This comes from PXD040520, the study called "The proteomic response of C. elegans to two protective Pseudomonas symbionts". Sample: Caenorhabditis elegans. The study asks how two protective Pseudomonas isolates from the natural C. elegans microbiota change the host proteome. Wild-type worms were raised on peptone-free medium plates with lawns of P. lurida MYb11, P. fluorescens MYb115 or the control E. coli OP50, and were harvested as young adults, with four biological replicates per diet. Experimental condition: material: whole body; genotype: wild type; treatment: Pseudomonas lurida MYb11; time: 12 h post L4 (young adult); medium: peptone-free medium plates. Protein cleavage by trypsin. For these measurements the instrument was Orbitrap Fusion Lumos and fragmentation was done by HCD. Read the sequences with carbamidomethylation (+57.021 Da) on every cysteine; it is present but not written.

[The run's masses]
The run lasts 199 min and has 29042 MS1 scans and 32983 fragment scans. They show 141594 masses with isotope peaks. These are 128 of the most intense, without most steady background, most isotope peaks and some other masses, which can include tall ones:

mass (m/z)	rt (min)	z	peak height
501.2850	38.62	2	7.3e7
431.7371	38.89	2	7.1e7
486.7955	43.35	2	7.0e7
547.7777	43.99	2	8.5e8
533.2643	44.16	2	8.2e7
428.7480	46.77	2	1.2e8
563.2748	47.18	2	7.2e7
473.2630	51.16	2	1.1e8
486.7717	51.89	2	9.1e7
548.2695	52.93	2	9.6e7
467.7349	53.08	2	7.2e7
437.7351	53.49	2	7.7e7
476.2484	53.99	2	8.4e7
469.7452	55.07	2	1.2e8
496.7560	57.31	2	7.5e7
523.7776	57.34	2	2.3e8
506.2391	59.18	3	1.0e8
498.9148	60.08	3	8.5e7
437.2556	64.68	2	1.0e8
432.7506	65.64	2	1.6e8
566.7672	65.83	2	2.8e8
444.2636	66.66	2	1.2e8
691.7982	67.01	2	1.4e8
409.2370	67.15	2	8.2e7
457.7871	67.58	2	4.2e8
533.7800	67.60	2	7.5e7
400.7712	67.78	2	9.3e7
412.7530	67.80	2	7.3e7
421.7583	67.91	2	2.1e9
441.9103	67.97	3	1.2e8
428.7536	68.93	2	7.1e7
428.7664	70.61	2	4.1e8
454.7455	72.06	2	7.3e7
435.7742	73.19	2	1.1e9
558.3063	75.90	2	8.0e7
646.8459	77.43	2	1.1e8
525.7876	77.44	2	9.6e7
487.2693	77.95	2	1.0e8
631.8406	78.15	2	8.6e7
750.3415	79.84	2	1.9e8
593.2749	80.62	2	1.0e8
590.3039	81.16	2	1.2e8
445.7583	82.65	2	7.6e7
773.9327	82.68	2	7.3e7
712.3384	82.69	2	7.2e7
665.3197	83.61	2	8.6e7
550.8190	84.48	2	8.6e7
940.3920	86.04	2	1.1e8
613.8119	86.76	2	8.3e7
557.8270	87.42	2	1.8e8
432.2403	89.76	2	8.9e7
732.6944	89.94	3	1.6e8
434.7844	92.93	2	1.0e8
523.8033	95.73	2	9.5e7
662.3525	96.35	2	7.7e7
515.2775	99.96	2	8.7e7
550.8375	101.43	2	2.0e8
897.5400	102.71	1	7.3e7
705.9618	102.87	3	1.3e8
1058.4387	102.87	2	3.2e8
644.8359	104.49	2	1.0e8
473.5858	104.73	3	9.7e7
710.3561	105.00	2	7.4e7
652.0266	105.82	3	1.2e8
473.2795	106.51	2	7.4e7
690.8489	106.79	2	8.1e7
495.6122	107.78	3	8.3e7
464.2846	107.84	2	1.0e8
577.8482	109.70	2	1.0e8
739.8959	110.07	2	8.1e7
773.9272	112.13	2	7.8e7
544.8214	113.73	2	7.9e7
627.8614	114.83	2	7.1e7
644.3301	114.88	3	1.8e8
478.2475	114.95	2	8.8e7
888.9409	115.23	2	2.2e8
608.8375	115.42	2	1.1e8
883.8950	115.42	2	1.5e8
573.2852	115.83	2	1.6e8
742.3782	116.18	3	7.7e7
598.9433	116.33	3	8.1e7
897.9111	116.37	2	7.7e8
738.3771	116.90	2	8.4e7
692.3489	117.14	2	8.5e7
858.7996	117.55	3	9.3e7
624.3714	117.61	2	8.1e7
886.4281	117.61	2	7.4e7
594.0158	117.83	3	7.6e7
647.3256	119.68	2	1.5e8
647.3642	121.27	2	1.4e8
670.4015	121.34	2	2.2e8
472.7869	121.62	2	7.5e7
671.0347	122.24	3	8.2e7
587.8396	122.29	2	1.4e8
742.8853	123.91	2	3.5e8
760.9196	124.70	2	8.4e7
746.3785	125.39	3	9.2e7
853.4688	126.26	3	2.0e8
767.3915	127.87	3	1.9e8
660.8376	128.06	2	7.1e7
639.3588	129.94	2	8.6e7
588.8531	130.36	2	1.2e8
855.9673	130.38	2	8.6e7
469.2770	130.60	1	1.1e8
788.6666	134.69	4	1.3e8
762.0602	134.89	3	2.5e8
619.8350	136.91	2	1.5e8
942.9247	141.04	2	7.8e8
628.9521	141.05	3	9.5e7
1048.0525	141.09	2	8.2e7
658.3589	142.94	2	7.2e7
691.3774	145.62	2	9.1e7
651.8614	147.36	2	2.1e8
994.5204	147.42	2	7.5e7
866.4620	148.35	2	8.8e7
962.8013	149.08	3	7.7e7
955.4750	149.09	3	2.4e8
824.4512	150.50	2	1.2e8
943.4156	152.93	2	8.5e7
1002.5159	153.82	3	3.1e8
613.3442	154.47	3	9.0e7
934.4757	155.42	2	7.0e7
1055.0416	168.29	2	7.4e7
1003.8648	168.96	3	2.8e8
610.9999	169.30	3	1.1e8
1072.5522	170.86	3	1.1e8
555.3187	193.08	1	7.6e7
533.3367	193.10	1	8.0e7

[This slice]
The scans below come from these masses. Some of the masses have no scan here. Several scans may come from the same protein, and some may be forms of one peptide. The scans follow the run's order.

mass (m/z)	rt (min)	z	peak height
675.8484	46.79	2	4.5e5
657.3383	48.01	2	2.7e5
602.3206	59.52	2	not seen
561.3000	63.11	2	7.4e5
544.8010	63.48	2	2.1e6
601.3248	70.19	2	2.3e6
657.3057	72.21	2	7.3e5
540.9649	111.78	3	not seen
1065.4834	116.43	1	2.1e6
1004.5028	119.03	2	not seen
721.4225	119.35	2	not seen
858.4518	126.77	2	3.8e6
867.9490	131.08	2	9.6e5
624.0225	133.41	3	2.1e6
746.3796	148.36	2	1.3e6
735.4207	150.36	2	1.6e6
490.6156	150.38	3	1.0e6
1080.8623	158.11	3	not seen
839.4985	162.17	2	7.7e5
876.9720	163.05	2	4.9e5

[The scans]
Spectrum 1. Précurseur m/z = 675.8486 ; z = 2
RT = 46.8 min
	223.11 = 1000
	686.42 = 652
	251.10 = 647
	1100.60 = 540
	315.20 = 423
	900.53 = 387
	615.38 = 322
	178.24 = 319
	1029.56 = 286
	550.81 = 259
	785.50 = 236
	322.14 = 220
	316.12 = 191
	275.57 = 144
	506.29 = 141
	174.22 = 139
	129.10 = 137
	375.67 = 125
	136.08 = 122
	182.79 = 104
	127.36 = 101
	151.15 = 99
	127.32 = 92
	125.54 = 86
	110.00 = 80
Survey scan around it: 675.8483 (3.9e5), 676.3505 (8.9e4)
Candidates:
  SYAEDVAATKPAK (confident, 99%)
Protein: HMG (hmg-11, G5EEL9)
Peak labels:
223.11  a(2)
686.42  y(7)
251.10  b(2)
1100.60  y(11)
315.20  y(3)
900.53  y(9)
615.38  y(6)
1029.56  y(10)
550.81  y(11)++
785.50  y(8)
322.14  b(3)
316.12  int(AED)
129.10  y(1)-H2O
136.08  imm. Y

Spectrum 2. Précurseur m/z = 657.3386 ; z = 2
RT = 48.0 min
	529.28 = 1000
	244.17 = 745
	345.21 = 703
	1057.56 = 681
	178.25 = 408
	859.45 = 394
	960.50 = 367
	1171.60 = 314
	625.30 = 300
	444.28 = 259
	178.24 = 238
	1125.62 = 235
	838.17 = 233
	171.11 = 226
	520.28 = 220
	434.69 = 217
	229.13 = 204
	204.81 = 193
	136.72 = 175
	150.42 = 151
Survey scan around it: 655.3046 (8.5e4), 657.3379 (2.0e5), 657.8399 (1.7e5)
Candidates:
  AAGGPTDNSVVTPK (confident, 99%)
Protein: thiosulfate sulfurtransferase (mpst-3, H9G340)
Peak labels:
529.28  y(10)++
244.17  y(2)
345.21  y(3)
1057.56  y(10)
859.45  y(8)
960.50  y(9)
1171.60  y(12)
444.28  y(4)
520.28  y(10)-H2O++

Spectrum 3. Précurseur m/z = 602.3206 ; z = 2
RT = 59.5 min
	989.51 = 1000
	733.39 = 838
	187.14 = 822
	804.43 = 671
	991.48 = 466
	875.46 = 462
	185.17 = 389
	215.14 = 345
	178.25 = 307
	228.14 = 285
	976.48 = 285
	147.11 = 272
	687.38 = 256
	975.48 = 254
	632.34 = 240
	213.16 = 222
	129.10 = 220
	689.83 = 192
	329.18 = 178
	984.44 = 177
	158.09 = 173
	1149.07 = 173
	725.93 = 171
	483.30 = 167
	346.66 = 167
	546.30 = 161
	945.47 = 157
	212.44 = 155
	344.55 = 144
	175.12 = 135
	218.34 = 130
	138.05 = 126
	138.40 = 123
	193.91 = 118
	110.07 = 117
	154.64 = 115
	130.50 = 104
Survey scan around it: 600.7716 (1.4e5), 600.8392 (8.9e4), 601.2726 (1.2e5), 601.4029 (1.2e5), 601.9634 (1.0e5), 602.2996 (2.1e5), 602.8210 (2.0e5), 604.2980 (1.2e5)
Candidates:
  TLNAATTENLR (confident, 99%)
Protein: DNA-directed RNA polymerase subunit (rpoa-1, G5ED21)
Peak labels:
989.51  y(9)
733.39  y(6)
187.14  a(2)
804.43  y(7)
875.46  y(8)
215.14  b(2)
228.14  int(LN)
632.34  y(5)
329.18  b(3)
158.09  y(1)-NH3
175.12  y(1)

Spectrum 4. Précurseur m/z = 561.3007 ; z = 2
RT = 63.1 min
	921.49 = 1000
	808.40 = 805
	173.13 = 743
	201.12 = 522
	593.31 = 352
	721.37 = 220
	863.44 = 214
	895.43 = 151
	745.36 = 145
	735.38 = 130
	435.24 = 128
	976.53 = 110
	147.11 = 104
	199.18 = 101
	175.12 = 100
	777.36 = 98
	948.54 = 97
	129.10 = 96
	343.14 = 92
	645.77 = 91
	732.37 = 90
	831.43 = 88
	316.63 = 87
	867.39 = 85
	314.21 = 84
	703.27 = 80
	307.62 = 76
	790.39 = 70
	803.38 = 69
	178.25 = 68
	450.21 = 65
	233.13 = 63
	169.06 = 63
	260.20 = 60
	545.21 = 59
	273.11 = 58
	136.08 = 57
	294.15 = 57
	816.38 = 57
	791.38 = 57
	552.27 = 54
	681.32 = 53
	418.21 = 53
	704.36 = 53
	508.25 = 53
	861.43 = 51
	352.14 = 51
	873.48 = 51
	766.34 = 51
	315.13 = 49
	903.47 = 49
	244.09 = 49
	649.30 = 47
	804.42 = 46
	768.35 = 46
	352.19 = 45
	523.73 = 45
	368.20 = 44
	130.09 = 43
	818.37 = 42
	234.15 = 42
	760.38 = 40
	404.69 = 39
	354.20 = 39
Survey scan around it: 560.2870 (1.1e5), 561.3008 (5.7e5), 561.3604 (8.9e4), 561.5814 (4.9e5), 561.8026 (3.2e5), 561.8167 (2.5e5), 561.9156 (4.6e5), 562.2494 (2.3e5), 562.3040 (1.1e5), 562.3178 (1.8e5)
Candidates:
  TVLSQGTPYR (confident, 99%)
Protein: E3 ubiquitin-protein ligase hecd-1 (hecd-1, V6CLA2)
Peak labels:
921.49  y(8)
808.40  y(7)
173.13  a(2)
201.12  b(2)
593.31  y(5)
721.37  y(6)
435.24  y(3)
175.12  y(1)
314.21  b(3)
790.39  y(7)-H2O
136.08  imm. Y
791.38  y(7)-NH3
418.21  y(3)-NH3
903.47  y(8)-H2O
352.19  y(6)-H2O++

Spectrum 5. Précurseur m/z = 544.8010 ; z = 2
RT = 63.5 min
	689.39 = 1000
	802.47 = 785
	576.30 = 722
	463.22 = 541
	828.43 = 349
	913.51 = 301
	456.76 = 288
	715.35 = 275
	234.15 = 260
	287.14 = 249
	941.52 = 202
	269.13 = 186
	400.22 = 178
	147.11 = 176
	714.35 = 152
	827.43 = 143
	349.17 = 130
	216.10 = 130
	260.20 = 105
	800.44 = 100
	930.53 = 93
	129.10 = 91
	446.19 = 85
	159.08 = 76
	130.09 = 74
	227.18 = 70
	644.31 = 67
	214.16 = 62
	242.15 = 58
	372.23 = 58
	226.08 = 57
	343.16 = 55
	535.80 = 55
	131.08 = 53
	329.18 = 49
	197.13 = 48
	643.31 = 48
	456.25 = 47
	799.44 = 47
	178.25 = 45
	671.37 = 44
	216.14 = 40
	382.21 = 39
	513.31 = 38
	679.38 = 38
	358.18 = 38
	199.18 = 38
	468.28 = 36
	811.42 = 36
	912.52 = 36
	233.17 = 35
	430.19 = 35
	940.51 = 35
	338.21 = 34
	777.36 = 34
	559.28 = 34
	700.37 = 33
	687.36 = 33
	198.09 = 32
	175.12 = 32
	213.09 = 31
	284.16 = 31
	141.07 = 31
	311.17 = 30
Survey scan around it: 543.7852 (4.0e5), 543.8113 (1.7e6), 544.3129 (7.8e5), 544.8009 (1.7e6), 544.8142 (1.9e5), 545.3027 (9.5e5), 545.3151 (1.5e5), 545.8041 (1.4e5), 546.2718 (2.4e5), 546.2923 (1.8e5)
Candidates:
  ASQLASSISPK (probable, 90%)
Protein: Peroxisome assembly protein 12 (prx-12, Q19189)
Peak labels:
689.39  y(7)
802.47  y(8)
913.51  y(9)-NH3
456.76  y(9)-H2O++
287.14  b(3)
269.13  b(3)-H2O
400.22  b(4)
147.11  y(1)
827.43  b(9)-H2O
216.10  int(SQ)
930.53  y(9)
129.10  y(1)-H2O
159.08  b(2)
130.09  y(1)-NH3
214.16  int(QL-CO)
242.15  int(QL)
372.23  a(4)
535.80  precursor-H2O++
131.08  a(2)
329.18  int(SQL)
671.37  y(7)-H2O
382.21  b(4)-H2O
513.31  y(5)-H2O
912.52  y(9)-H2O
198.09  int(SQ-H2O)
141.07  b(2)-H2O
311.17  int(SQL-H2O)

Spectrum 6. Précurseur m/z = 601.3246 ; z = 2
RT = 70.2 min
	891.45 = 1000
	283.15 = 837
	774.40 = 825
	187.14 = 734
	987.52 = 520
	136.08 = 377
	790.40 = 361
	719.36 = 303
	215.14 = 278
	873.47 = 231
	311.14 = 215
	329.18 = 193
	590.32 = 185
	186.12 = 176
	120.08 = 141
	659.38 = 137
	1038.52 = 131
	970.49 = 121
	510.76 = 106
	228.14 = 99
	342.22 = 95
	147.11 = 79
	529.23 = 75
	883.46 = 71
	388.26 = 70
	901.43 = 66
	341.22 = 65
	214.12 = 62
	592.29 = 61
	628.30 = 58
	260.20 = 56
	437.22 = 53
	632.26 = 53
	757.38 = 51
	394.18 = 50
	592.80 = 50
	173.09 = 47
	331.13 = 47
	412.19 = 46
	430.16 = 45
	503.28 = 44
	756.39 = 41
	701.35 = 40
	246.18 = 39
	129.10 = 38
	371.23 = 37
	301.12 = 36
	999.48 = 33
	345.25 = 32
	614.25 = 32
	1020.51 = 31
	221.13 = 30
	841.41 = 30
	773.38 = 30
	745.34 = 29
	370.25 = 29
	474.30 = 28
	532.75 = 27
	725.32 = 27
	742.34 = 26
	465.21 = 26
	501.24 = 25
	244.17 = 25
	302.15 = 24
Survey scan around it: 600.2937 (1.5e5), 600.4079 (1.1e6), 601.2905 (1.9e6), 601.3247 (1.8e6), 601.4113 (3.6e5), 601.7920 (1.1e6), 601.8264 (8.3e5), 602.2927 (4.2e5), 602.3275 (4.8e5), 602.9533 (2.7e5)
Candidates:
  LTNVDLGAAAEK (possible, 45%)
  LTNDVLGAAAEK (unlikely, 25%)
The order of two neighbouring residues is in doubt.
Peak labels, taking the likeliest candidate:
774.40  y(8)
187.14  a(2)
987.52  y(10)
215.14  b(2)
873.47  y(9)
329.18  b(3)
659.38  y(7)
1038.52  b(11)-NH3
970.49  y(10)-NH3
147.11  y(1)
214.12  int(AAA)
757.38  y(8)-NH3
756.39  y(8)-H2O
129.10  y(1)-H2O
Probable second peptide in the scan: YFTAESDQIK [z=2] - y(2) 260.20, b(2) 311.14, y(3) 388.26, b(3) 412.19, y(4) 503.28, y(5) 590.32, y(6) 719.36, y(7) 790.40, y(8) 891.45

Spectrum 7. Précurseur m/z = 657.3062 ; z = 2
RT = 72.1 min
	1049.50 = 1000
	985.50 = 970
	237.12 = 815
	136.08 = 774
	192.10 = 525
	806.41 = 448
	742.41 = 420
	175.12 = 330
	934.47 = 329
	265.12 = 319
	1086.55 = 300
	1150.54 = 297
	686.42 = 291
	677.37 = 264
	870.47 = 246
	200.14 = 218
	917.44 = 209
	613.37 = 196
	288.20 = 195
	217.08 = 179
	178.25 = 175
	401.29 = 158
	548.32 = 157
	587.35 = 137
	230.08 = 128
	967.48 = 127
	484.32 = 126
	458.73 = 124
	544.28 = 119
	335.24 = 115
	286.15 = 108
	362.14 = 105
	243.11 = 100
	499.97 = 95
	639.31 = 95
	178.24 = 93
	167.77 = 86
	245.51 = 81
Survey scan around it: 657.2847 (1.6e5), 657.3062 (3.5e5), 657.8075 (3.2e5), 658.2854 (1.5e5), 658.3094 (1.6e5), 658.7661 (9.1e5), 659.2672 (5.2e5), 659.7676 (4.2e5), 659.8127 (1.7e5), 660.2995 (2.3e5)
Candidates:
  YTDQEEM(+15.99)LIR (confident, 99%)
Protein: Ubiquitin carboxyl-terminal hydrolase (usp-5, A0A8D9I6U5)
Peak labels:
1049.50  y(8)
985.50  y(8)-CH4SO
237.12  a(2)
136.08  imm. Y
806.41  y(6)
742.41  y(6)-CH4SO
175.12  y(1)
934.47  y(7)
265.12  b(2)
1086.55  y(9)-CH4SO
1150.54  y(9)
677.37  y(5)
870.47  y(7)-CH4SO
917.44  y(7)-NH3
288.20  y(2)
217.08  int(TD)
401.29  y(3)
548.32  y(4)
484.32  y(4)-CH4SO
458.73  y(7)-H2O++
362.14  b(3)-H2O

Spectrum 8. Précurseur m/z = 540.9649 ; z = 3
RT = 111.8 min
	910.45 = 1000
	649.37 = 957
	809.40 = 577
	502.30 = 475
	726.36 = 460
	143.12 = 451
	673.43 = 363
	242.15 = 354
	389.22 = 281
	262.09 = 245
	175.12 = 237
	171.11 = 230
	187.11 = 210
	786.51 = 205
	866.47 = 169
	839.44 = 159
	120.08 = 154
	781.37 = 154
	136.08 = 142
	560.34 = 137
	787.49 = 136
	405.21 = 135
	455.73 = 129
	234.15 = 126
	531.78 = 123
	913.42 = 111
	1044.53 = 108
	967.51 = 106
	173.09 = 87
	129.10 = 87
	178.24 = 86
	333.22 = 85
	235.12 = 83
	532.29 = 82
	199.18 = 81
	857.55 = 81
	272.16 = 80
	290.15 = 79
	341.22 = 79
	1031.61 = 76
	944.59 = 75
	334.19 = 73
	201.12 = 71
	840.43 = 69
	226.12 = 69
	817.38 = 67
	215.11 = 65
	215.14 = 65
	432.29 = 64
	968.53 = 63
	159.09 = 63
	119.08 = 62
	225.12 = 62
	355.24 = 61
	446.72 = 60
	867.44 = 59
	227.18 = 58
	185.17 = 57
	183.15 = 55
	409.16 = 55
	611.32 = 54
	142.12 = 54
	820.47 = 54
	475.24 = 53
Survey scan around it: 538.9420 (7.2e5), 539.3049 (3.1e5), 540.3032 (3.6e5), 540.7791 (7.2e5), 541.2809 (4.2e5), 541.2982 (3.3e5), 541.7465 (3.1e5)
Candidates:
  ATASSTASSAILQVVSK (probable, 90%)
Protein: E3 ubiquitin-protein ligase hecd-1 (hecd-1, V6CLA2)
Peak labels:
673.43  y(6)
786.51  y(7)
560.34  y(5)
234.15  y(2)
173.09  b(2)
129.10  y(1)-H2O
333.22  y(3)
857.55  y(8)
272.16  y(5)-NH3++
1031.61  y(10)
944.59  y(9)
226.12  b(3)-H2O
817.38  b(10)-H2O
432.29  y(4)
Probable second peptide in the scan: GITCFLVDR [z=2] - b(2) 171.11, y(1) 175.12, y(2) 290.15, y(3) 389.22, y(4) 502.30, y(5) 649.37, y(6) 809.40, y(7) 910.45

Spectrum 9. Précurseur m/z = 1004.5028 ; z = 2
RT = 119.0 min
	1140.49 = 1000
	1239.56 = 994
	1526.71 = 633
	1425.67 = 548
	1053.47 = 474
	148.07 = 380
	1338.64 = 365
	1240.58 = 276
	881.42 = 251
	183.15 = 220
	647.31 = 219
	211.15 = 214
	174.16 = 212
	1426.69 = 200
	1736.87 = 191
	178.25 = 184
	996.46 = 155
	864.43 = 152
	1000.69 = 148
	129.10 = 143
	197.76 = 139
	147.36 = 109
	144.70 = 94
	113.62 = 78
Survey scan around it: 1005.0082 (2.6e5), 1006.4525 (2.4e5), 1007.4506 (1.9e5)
Candidates:
  SALPLTSVVSGDYAAGSGAER (probable, 90%)
Protein: E3 ubiquitin-protein ligase hecd-1 (hecd-1, V6CLA2)
Peak labels:
1140.49  y(12)
1239.56  y(13)
1526.71  y(16)
1425.67  y(15)
1053.47  y(11)
1338.64  y(14)
881.42  y(9)
183.15  int(LP-CO)
647.31  y(7)
211.15  int(LP)
1736.87  y(18)

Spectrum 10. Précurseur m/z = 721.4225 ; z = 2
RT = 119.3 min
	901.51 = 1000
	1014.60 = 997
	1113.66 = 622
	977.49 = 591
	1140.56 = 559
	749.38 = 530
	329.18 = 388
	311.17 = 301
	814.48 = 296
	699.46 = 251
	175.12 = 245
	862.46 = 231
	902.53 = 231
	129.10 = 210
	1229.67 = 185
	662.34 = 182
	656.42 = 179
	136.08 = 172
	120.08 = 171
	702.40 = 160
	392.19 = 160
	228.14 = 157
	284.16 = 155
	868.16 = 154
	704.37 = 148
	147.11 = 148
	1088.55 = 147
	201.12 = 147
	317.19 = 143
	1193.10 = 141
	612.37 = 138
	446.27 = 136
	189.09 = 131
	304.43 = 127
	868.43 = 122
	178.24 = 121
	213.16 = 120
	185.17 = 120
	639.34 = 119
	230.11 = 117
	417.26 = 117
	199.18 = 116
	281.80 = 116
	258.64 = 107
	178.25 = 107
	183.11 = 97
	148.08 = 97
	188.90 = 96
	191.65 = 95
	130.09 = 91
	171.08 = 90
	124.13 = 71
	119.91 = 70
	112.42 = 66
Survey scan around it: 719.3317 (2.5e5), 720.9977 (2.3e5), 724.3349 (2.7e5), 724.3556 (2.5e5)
Candidates:
  VTQVLSDALVVAAR (confident, 99%)
Protein: E3 ubiquitin-protein ligase hecd-1 (hecd-1, V6CLA2)
Peak labels:
901.51  y(9)
1014.60  y(10)
1113.66  y(11)
329.18  b(3)
311.17  b(3)-H2O
814.48  y(8)
699.46  y(7)
175.12  y(1)
201.12  b(2)
317.19  y(3)
183.11  b(2)-H2O

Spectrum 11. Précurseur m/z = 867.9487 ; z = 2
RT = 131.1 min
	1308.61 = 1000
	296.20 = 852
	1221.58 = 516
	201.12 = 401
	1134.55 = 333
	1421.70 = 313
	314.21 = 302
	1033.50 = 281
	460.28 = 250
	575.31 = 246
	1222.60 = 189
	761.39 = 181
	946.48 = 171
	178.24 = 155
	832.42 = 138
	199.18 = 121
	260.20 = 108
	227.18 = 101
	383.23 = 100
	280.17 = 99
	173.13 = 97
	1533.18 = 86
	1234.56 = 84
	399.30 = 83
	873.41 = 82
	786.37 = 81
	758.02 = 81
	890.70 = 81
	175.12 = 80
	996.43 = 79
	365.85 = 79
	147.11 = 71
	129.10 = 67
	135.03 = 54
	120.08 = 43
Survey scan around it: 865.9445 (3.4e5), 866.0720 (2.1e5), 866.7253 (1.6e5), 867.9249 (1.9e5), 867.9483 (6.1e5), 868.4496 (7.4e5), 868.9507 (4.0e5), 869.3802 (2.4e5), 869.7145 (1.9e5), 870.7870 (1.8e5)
Candidates:
  LSLLSSTSNAWDAEIK (confident, 99%)
Protein: Ubiquitin carboxyl-terminal hydrolase (usp-5, A0A8D9I6U5)
Peak labels:
1308.61  y(12)
296.20  b(3)-H2O
1221.58  y(11)
201.12  b(2)
1134.55  y(10)
1421.70  y(13)
314.21  b(3)
1033.50  y(9)
460.28  y(4)
575.31  y(5)
761.39  y(6)
946.48  y(8)
832.42  y(7)
199.18  int(LL-CO)
260.20  y(2)
227.18  int(LL)
173.13  a(2)
147.11  y(1)
129.10  y(1)-H2O

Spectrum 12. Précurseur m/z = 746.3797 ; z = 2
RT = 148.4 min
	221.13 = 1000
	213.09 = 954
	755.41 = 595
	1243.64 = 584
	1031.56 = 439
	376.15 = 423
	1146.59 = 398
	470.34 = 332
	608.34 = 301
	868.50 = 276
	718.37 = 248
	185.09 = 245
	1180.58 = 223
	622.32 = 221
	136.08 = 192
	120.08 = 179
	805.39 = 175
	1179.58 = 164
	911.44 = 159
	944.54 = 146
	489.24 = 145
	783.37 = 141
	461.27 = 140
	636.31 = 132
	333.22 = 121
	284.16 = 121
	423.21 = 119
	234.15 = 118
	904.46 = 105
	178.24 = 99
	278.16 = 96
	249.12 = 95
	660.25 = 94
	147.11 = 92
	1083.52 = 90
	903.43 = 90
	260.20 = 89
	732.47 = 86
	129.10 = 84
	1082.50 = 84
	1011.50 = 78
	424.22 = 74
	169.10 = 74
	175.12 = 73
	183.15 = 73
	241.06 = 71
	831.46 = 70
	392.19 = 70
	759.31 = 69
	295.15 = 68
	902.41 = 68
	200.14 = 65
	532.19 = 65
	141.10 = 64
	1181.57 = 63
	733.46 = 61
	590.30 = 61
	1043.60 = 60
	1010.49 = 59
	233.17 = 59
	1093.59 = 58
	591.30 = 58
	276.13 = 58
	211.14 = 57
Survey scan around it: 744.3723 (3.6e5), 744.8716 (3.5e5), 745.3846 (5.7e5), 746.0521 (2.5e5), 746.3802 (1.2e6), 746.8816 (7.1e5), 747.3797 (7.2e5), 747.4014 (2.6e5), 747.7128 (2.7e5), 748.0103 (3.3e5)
Candidates:
  TFPDYLFFQVSK (confident, 99%)
Protein: Ubiquitin carboxyl-terminal hydrolase (usp-5, A0A8D9I6U5)
Peak labels:
221.13  a(2)
213.09  int(PD)
755.41  y(6)
1243.64  y(10)
1031.56  y(8)
376.15  int(PDY)
1146.59  y(9)
608.34  y(5)
868.50  y(7)
185.09  int(PD-CO)
622.32  y(10)++
136.08  imm. Y
120.08  imm. F
489.24  int(PDYL)
783.37  int(PDYLFF)
461.27  y(4)
636.31  int(PDYLF)
333.22  y(3)
423.21  int(FFQ)
234.15  y(2)
249.12  b(2)
147.11  y(1)
129.10  y(1)-H2O
424.22  int(YLF)
392.19  int(DYL)
295.15  int(FF)
276.13  int(FQ)

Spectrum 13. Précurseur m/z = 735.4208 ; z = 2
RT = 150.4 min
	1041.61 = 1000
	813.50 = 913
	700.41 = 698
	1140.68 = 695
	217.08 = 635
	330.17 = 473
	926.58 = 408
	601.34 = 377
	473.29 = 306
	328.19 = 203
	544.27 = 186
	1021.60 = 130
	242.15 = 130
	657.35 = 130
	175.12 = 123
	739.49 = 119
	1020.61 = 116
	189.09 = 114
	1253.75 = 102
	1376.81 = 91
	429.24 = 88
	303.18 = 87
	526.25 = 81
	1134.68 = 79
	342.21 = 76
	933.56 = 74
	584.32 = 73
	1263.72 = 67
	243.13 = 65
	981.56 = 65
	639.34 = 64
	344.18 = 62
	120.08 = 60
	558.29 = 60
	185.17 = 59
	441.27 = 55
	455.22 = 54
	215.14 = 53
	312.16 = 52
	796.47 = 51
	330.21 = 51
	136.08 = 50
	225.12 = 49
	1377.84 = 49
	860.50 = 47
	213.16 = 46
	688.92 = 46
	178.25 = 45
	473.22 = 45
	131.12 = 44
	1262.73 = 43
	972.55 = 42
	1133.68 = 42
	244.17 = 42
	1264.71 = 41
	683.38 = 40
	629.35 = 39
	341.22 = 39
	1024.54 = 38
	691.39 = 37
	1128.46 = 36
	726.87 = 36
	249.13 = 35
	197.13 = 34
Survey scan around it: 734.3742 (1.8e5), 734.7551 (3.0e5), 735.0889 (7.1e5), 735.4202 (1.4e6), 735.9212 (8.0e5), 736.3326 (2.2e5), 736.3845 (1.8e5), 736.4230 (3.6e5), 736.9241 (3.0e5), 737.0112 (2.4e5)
Candidates:
  SEIVDILVQGLQR (confident, 99%)
Protein: glutamine--fructose-6-phosphate transaminase (isomerizing) (gfat-1, Q19130)
Peak labels:
1041.61  y(9)
813.50  y(7)
700.41  y(6)
1140.68  y(10)
217.08  b(2)
330.17  b(3)
926.58  y(8)
601.34  y(5)
473.29  y(4)
328.19  int(IVD)
544.27  b(5)
657.35  b(6)
175.12  y(1)
189.09  a(2)
1253.75  y(11)
429.24  b(4)
303.18  y(2)
526.25  b(5)-H2O
342.21  int(EIV)
584.32  y(5)-NH3
243.13  int(EI)
639.34  b(6)-H2O
185.17  int(IV-CO)
441.27  int(IVDI)
215.14  int(EI-CO)
312.16  b(3)-H2O
796.47  y(7)-NH3
225.12  int(EI-H2O)
213.16  int(IV)
629.35  a(6)
341.22  int(LVQ)
Probable second peptide in the scan: IQLETEILEISGHGPLILAR [z=3] - b(2) 242.15, y(7) 739.49, y(9) 933.56, y(11) 1133.68, y(12) 1262.73

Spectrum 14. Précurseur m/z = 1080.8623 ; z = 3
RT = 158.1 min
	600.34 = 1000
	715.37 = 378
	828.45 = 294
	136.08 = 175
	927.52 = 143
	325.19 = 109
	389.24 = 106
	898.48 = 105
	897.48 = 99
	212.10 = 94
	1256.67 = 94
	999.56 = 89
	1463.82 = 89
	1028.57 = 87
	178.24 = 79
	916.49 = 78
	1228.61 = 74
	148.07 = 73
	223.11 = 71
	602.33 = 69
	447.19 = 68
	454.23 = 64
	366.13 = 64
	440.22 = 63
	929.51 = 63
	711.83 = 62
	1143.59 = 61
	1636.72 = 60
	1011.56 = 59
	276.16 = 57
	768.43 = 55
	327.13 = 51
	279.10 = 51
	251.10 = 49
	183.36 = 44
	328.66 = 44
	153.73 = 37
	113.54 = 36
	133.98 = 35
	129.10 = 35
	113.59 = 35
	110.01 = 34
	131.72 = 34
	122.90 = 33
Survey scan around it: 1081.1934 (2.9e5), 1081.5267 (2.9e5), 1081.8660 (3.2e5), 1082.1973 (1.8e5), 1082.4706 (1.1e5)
Candidates:
  LGTISSNLELIDVYSYDEDDAVIDPNLEK (probable, 90%)
Protein: Ubiquitin carboxyl-terminal hydrolase (usp-5, A0A8D9I6U5)
Peak labels:
600.34  y(5)
715.37  y(6)
828.45  y(7)
136.08  imm. Y
927.52  y(8)
325.19  int(PNL)
389.24  y(3)
898.48  b(9)-H2O isotope
897.48  b(9)-H2O
212.10  int(PN)
1028.57  b(10)
1228.61  y(11)
223.11  int(YS-CO)
454.23  int(PNLE)
366.13  int(SYD)
440.22  int(IDPN)
276.16  y(2)
768.43  b(8)-H2O
327.13  int(DPN)
279.10  int(YD)
251.10  int(YS)
129.10  y(1)-H2O

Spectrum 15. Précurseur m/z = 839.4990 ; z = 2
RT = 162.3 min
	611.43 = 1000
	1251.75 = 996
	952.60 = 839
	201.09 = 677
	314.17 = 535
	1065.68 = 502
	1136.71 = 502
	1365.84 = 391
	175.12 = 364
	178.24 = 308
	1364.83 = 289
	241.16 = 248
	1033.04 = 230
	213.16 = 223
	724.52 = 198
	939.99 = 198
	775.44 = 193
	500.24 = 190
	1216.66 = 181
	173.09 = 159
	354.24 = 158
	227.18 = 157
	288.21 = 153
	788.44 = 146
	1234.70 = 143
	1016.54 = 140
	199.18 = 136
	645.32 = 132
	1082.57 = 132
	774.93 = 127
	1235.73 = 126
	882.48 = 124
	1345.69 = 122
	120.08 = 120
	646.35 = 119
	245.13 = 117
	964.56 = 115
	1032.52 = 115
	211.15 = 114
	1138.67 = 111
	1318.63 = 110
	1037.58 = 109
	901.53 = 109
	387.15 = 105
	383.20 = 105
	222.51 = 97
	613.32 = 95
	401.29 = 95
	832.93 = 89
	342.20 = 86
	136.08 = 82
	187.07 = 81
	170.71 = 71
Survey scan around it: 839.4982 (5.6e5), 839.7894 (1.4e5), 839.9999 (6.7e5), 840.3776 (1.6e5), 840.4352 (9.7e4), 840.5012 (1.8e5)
Candidates:
  AEIIDALNNLPILIR (confident, 99%)
Protein: a variant or close relative of glutamine--fructose-6-phosphate transaminase (isomerizing) (gfat-1, Q19130)
Peak labels:
611.43  y(5)
1251.75  y(11)
952.60  y(8)
201.09  b(2)
314.17  b(3)
1065.68  y(9)
1136.71  y(10)
1365.84  y(12) isotope
175.12  y(1)
1364.83  y(12)
724.52  y(6)
173.09  a(2)
227.18  int(II)
288.21  y(2)
199.18  int(II-CO)
211.15  int(LP)
613.32  b(6)
401.29  y(3)
342.20  int(IID)
187.07  int(DA)

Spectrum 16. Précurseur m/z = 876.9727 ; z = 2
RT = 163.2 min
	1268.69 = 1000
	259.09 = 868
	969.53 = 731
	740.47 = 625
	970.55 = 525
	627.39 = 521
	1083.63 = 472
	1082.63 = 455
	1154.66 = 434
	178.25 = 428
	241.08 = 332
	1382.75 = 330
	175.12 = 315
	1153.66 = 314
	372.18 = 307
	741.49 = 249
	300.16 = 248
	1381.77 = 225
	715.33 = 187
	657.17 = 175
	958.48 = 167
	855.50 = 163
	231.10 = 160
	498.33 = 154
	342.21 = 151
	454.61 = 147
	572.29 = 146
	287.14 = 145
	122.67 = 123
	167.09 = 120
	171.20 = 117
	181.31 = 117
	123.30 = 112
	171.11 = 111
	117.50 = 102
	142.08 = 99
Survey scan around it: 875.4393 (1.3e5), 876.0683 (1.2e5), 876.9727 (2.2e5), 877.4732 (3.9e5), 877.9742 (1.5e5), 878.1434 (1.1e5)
Candidates:
  EEIIDALNDLPELIR (confident, 99%)
Protein: glutamine--fructose-6-phosphate transaminase (isomerizing) (gfat-1, Q19130)
Peak labels:
1268.69  y(11)
259.09  b(2)
969.53  y(8)
740.47  y(6)
627.39  y(5)
1083.63  y(9) isotope
1082.63  y(9)
1154.66  y(10) isotope
241.08  b(2)-H2O
175.12  y(1)
1153.66  y(10)
372.18  b(3)
300.16  int(IDA)
1381.77  y(12)
855.50  y(7)
231.10  a(2)
342.21  int(IID)

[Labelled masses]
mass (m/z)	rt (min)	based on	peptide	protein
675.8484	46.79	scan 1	SYAEDVAATKPAK	hmg-11
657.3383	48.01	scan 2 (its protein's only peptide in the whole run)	AAGGPTDNSVVTPK	mpst-3 (rests on one peptide)
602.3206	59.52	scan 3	TLNAATTENLR	rpoa-1
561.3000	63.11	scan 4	TVLSQGTPYR	hecd-1
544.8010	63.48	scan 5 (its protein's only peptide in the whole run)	ASQLASSISPK	prx-12 (rests on one peptide)
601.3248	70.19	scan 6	LTNVDLGAAAEK (only a guess)	-
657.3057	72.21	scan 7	YTDQEEM(+15.99)LIR	usp-5
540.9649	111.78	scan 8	ATASSTASSAILQVVSK	hecd-1
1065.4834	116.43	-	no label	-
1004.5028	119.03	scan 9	SALPLTSVVSGDYAAGSGAER	hecd-1
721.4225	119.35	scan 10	VTQVLSDALVVAAR	hecd-1
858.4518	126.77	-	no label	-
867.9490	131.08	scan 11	LSLLSSTSNAWDAEIK	usp-5
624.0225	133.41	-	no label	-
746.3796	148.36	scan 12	TFPDYLFFQVSK	usp-5
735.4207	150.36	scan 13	SEIVDILVQGLQR	gfat-1
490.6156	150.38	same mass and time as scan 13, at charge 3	SEIVDILVQGLQR	gfat-1
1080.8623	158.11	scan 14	LGTISSNLELIDVYSYDEDDAVIDPNLEK	usp-5
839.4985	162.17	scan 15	AEIIDALNNLPILIR	a variant or close relative of gfat-1
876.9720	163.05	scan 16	EEIIDALNDLPELIR	gfat-1

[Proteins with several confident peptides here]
- Scans 4, 8, 9 and 10: 4 peptides of E3 ubiquitin-protein ligase hecd-1 (hecd-1, V6CLA2). These scans cover residues 320-340, 712-728, 749-758 and 2126-2139 of its 2648 residues.
- Scans 7, 11, 12 and 14: 4 peptides of Ubiquitin carboxyl-terminal hydrolase (usp-5, A0A8D9I6U5). These scans cover residues 146-161, 240-268, 462-471 and 530-541 of its 791 residues.
- Scans 13, 15 and 16: 3 peptides of glutamine--fructose-6-phosphate transaminase (isomerizing) (gfat-1, Q19130) or of its close relatives.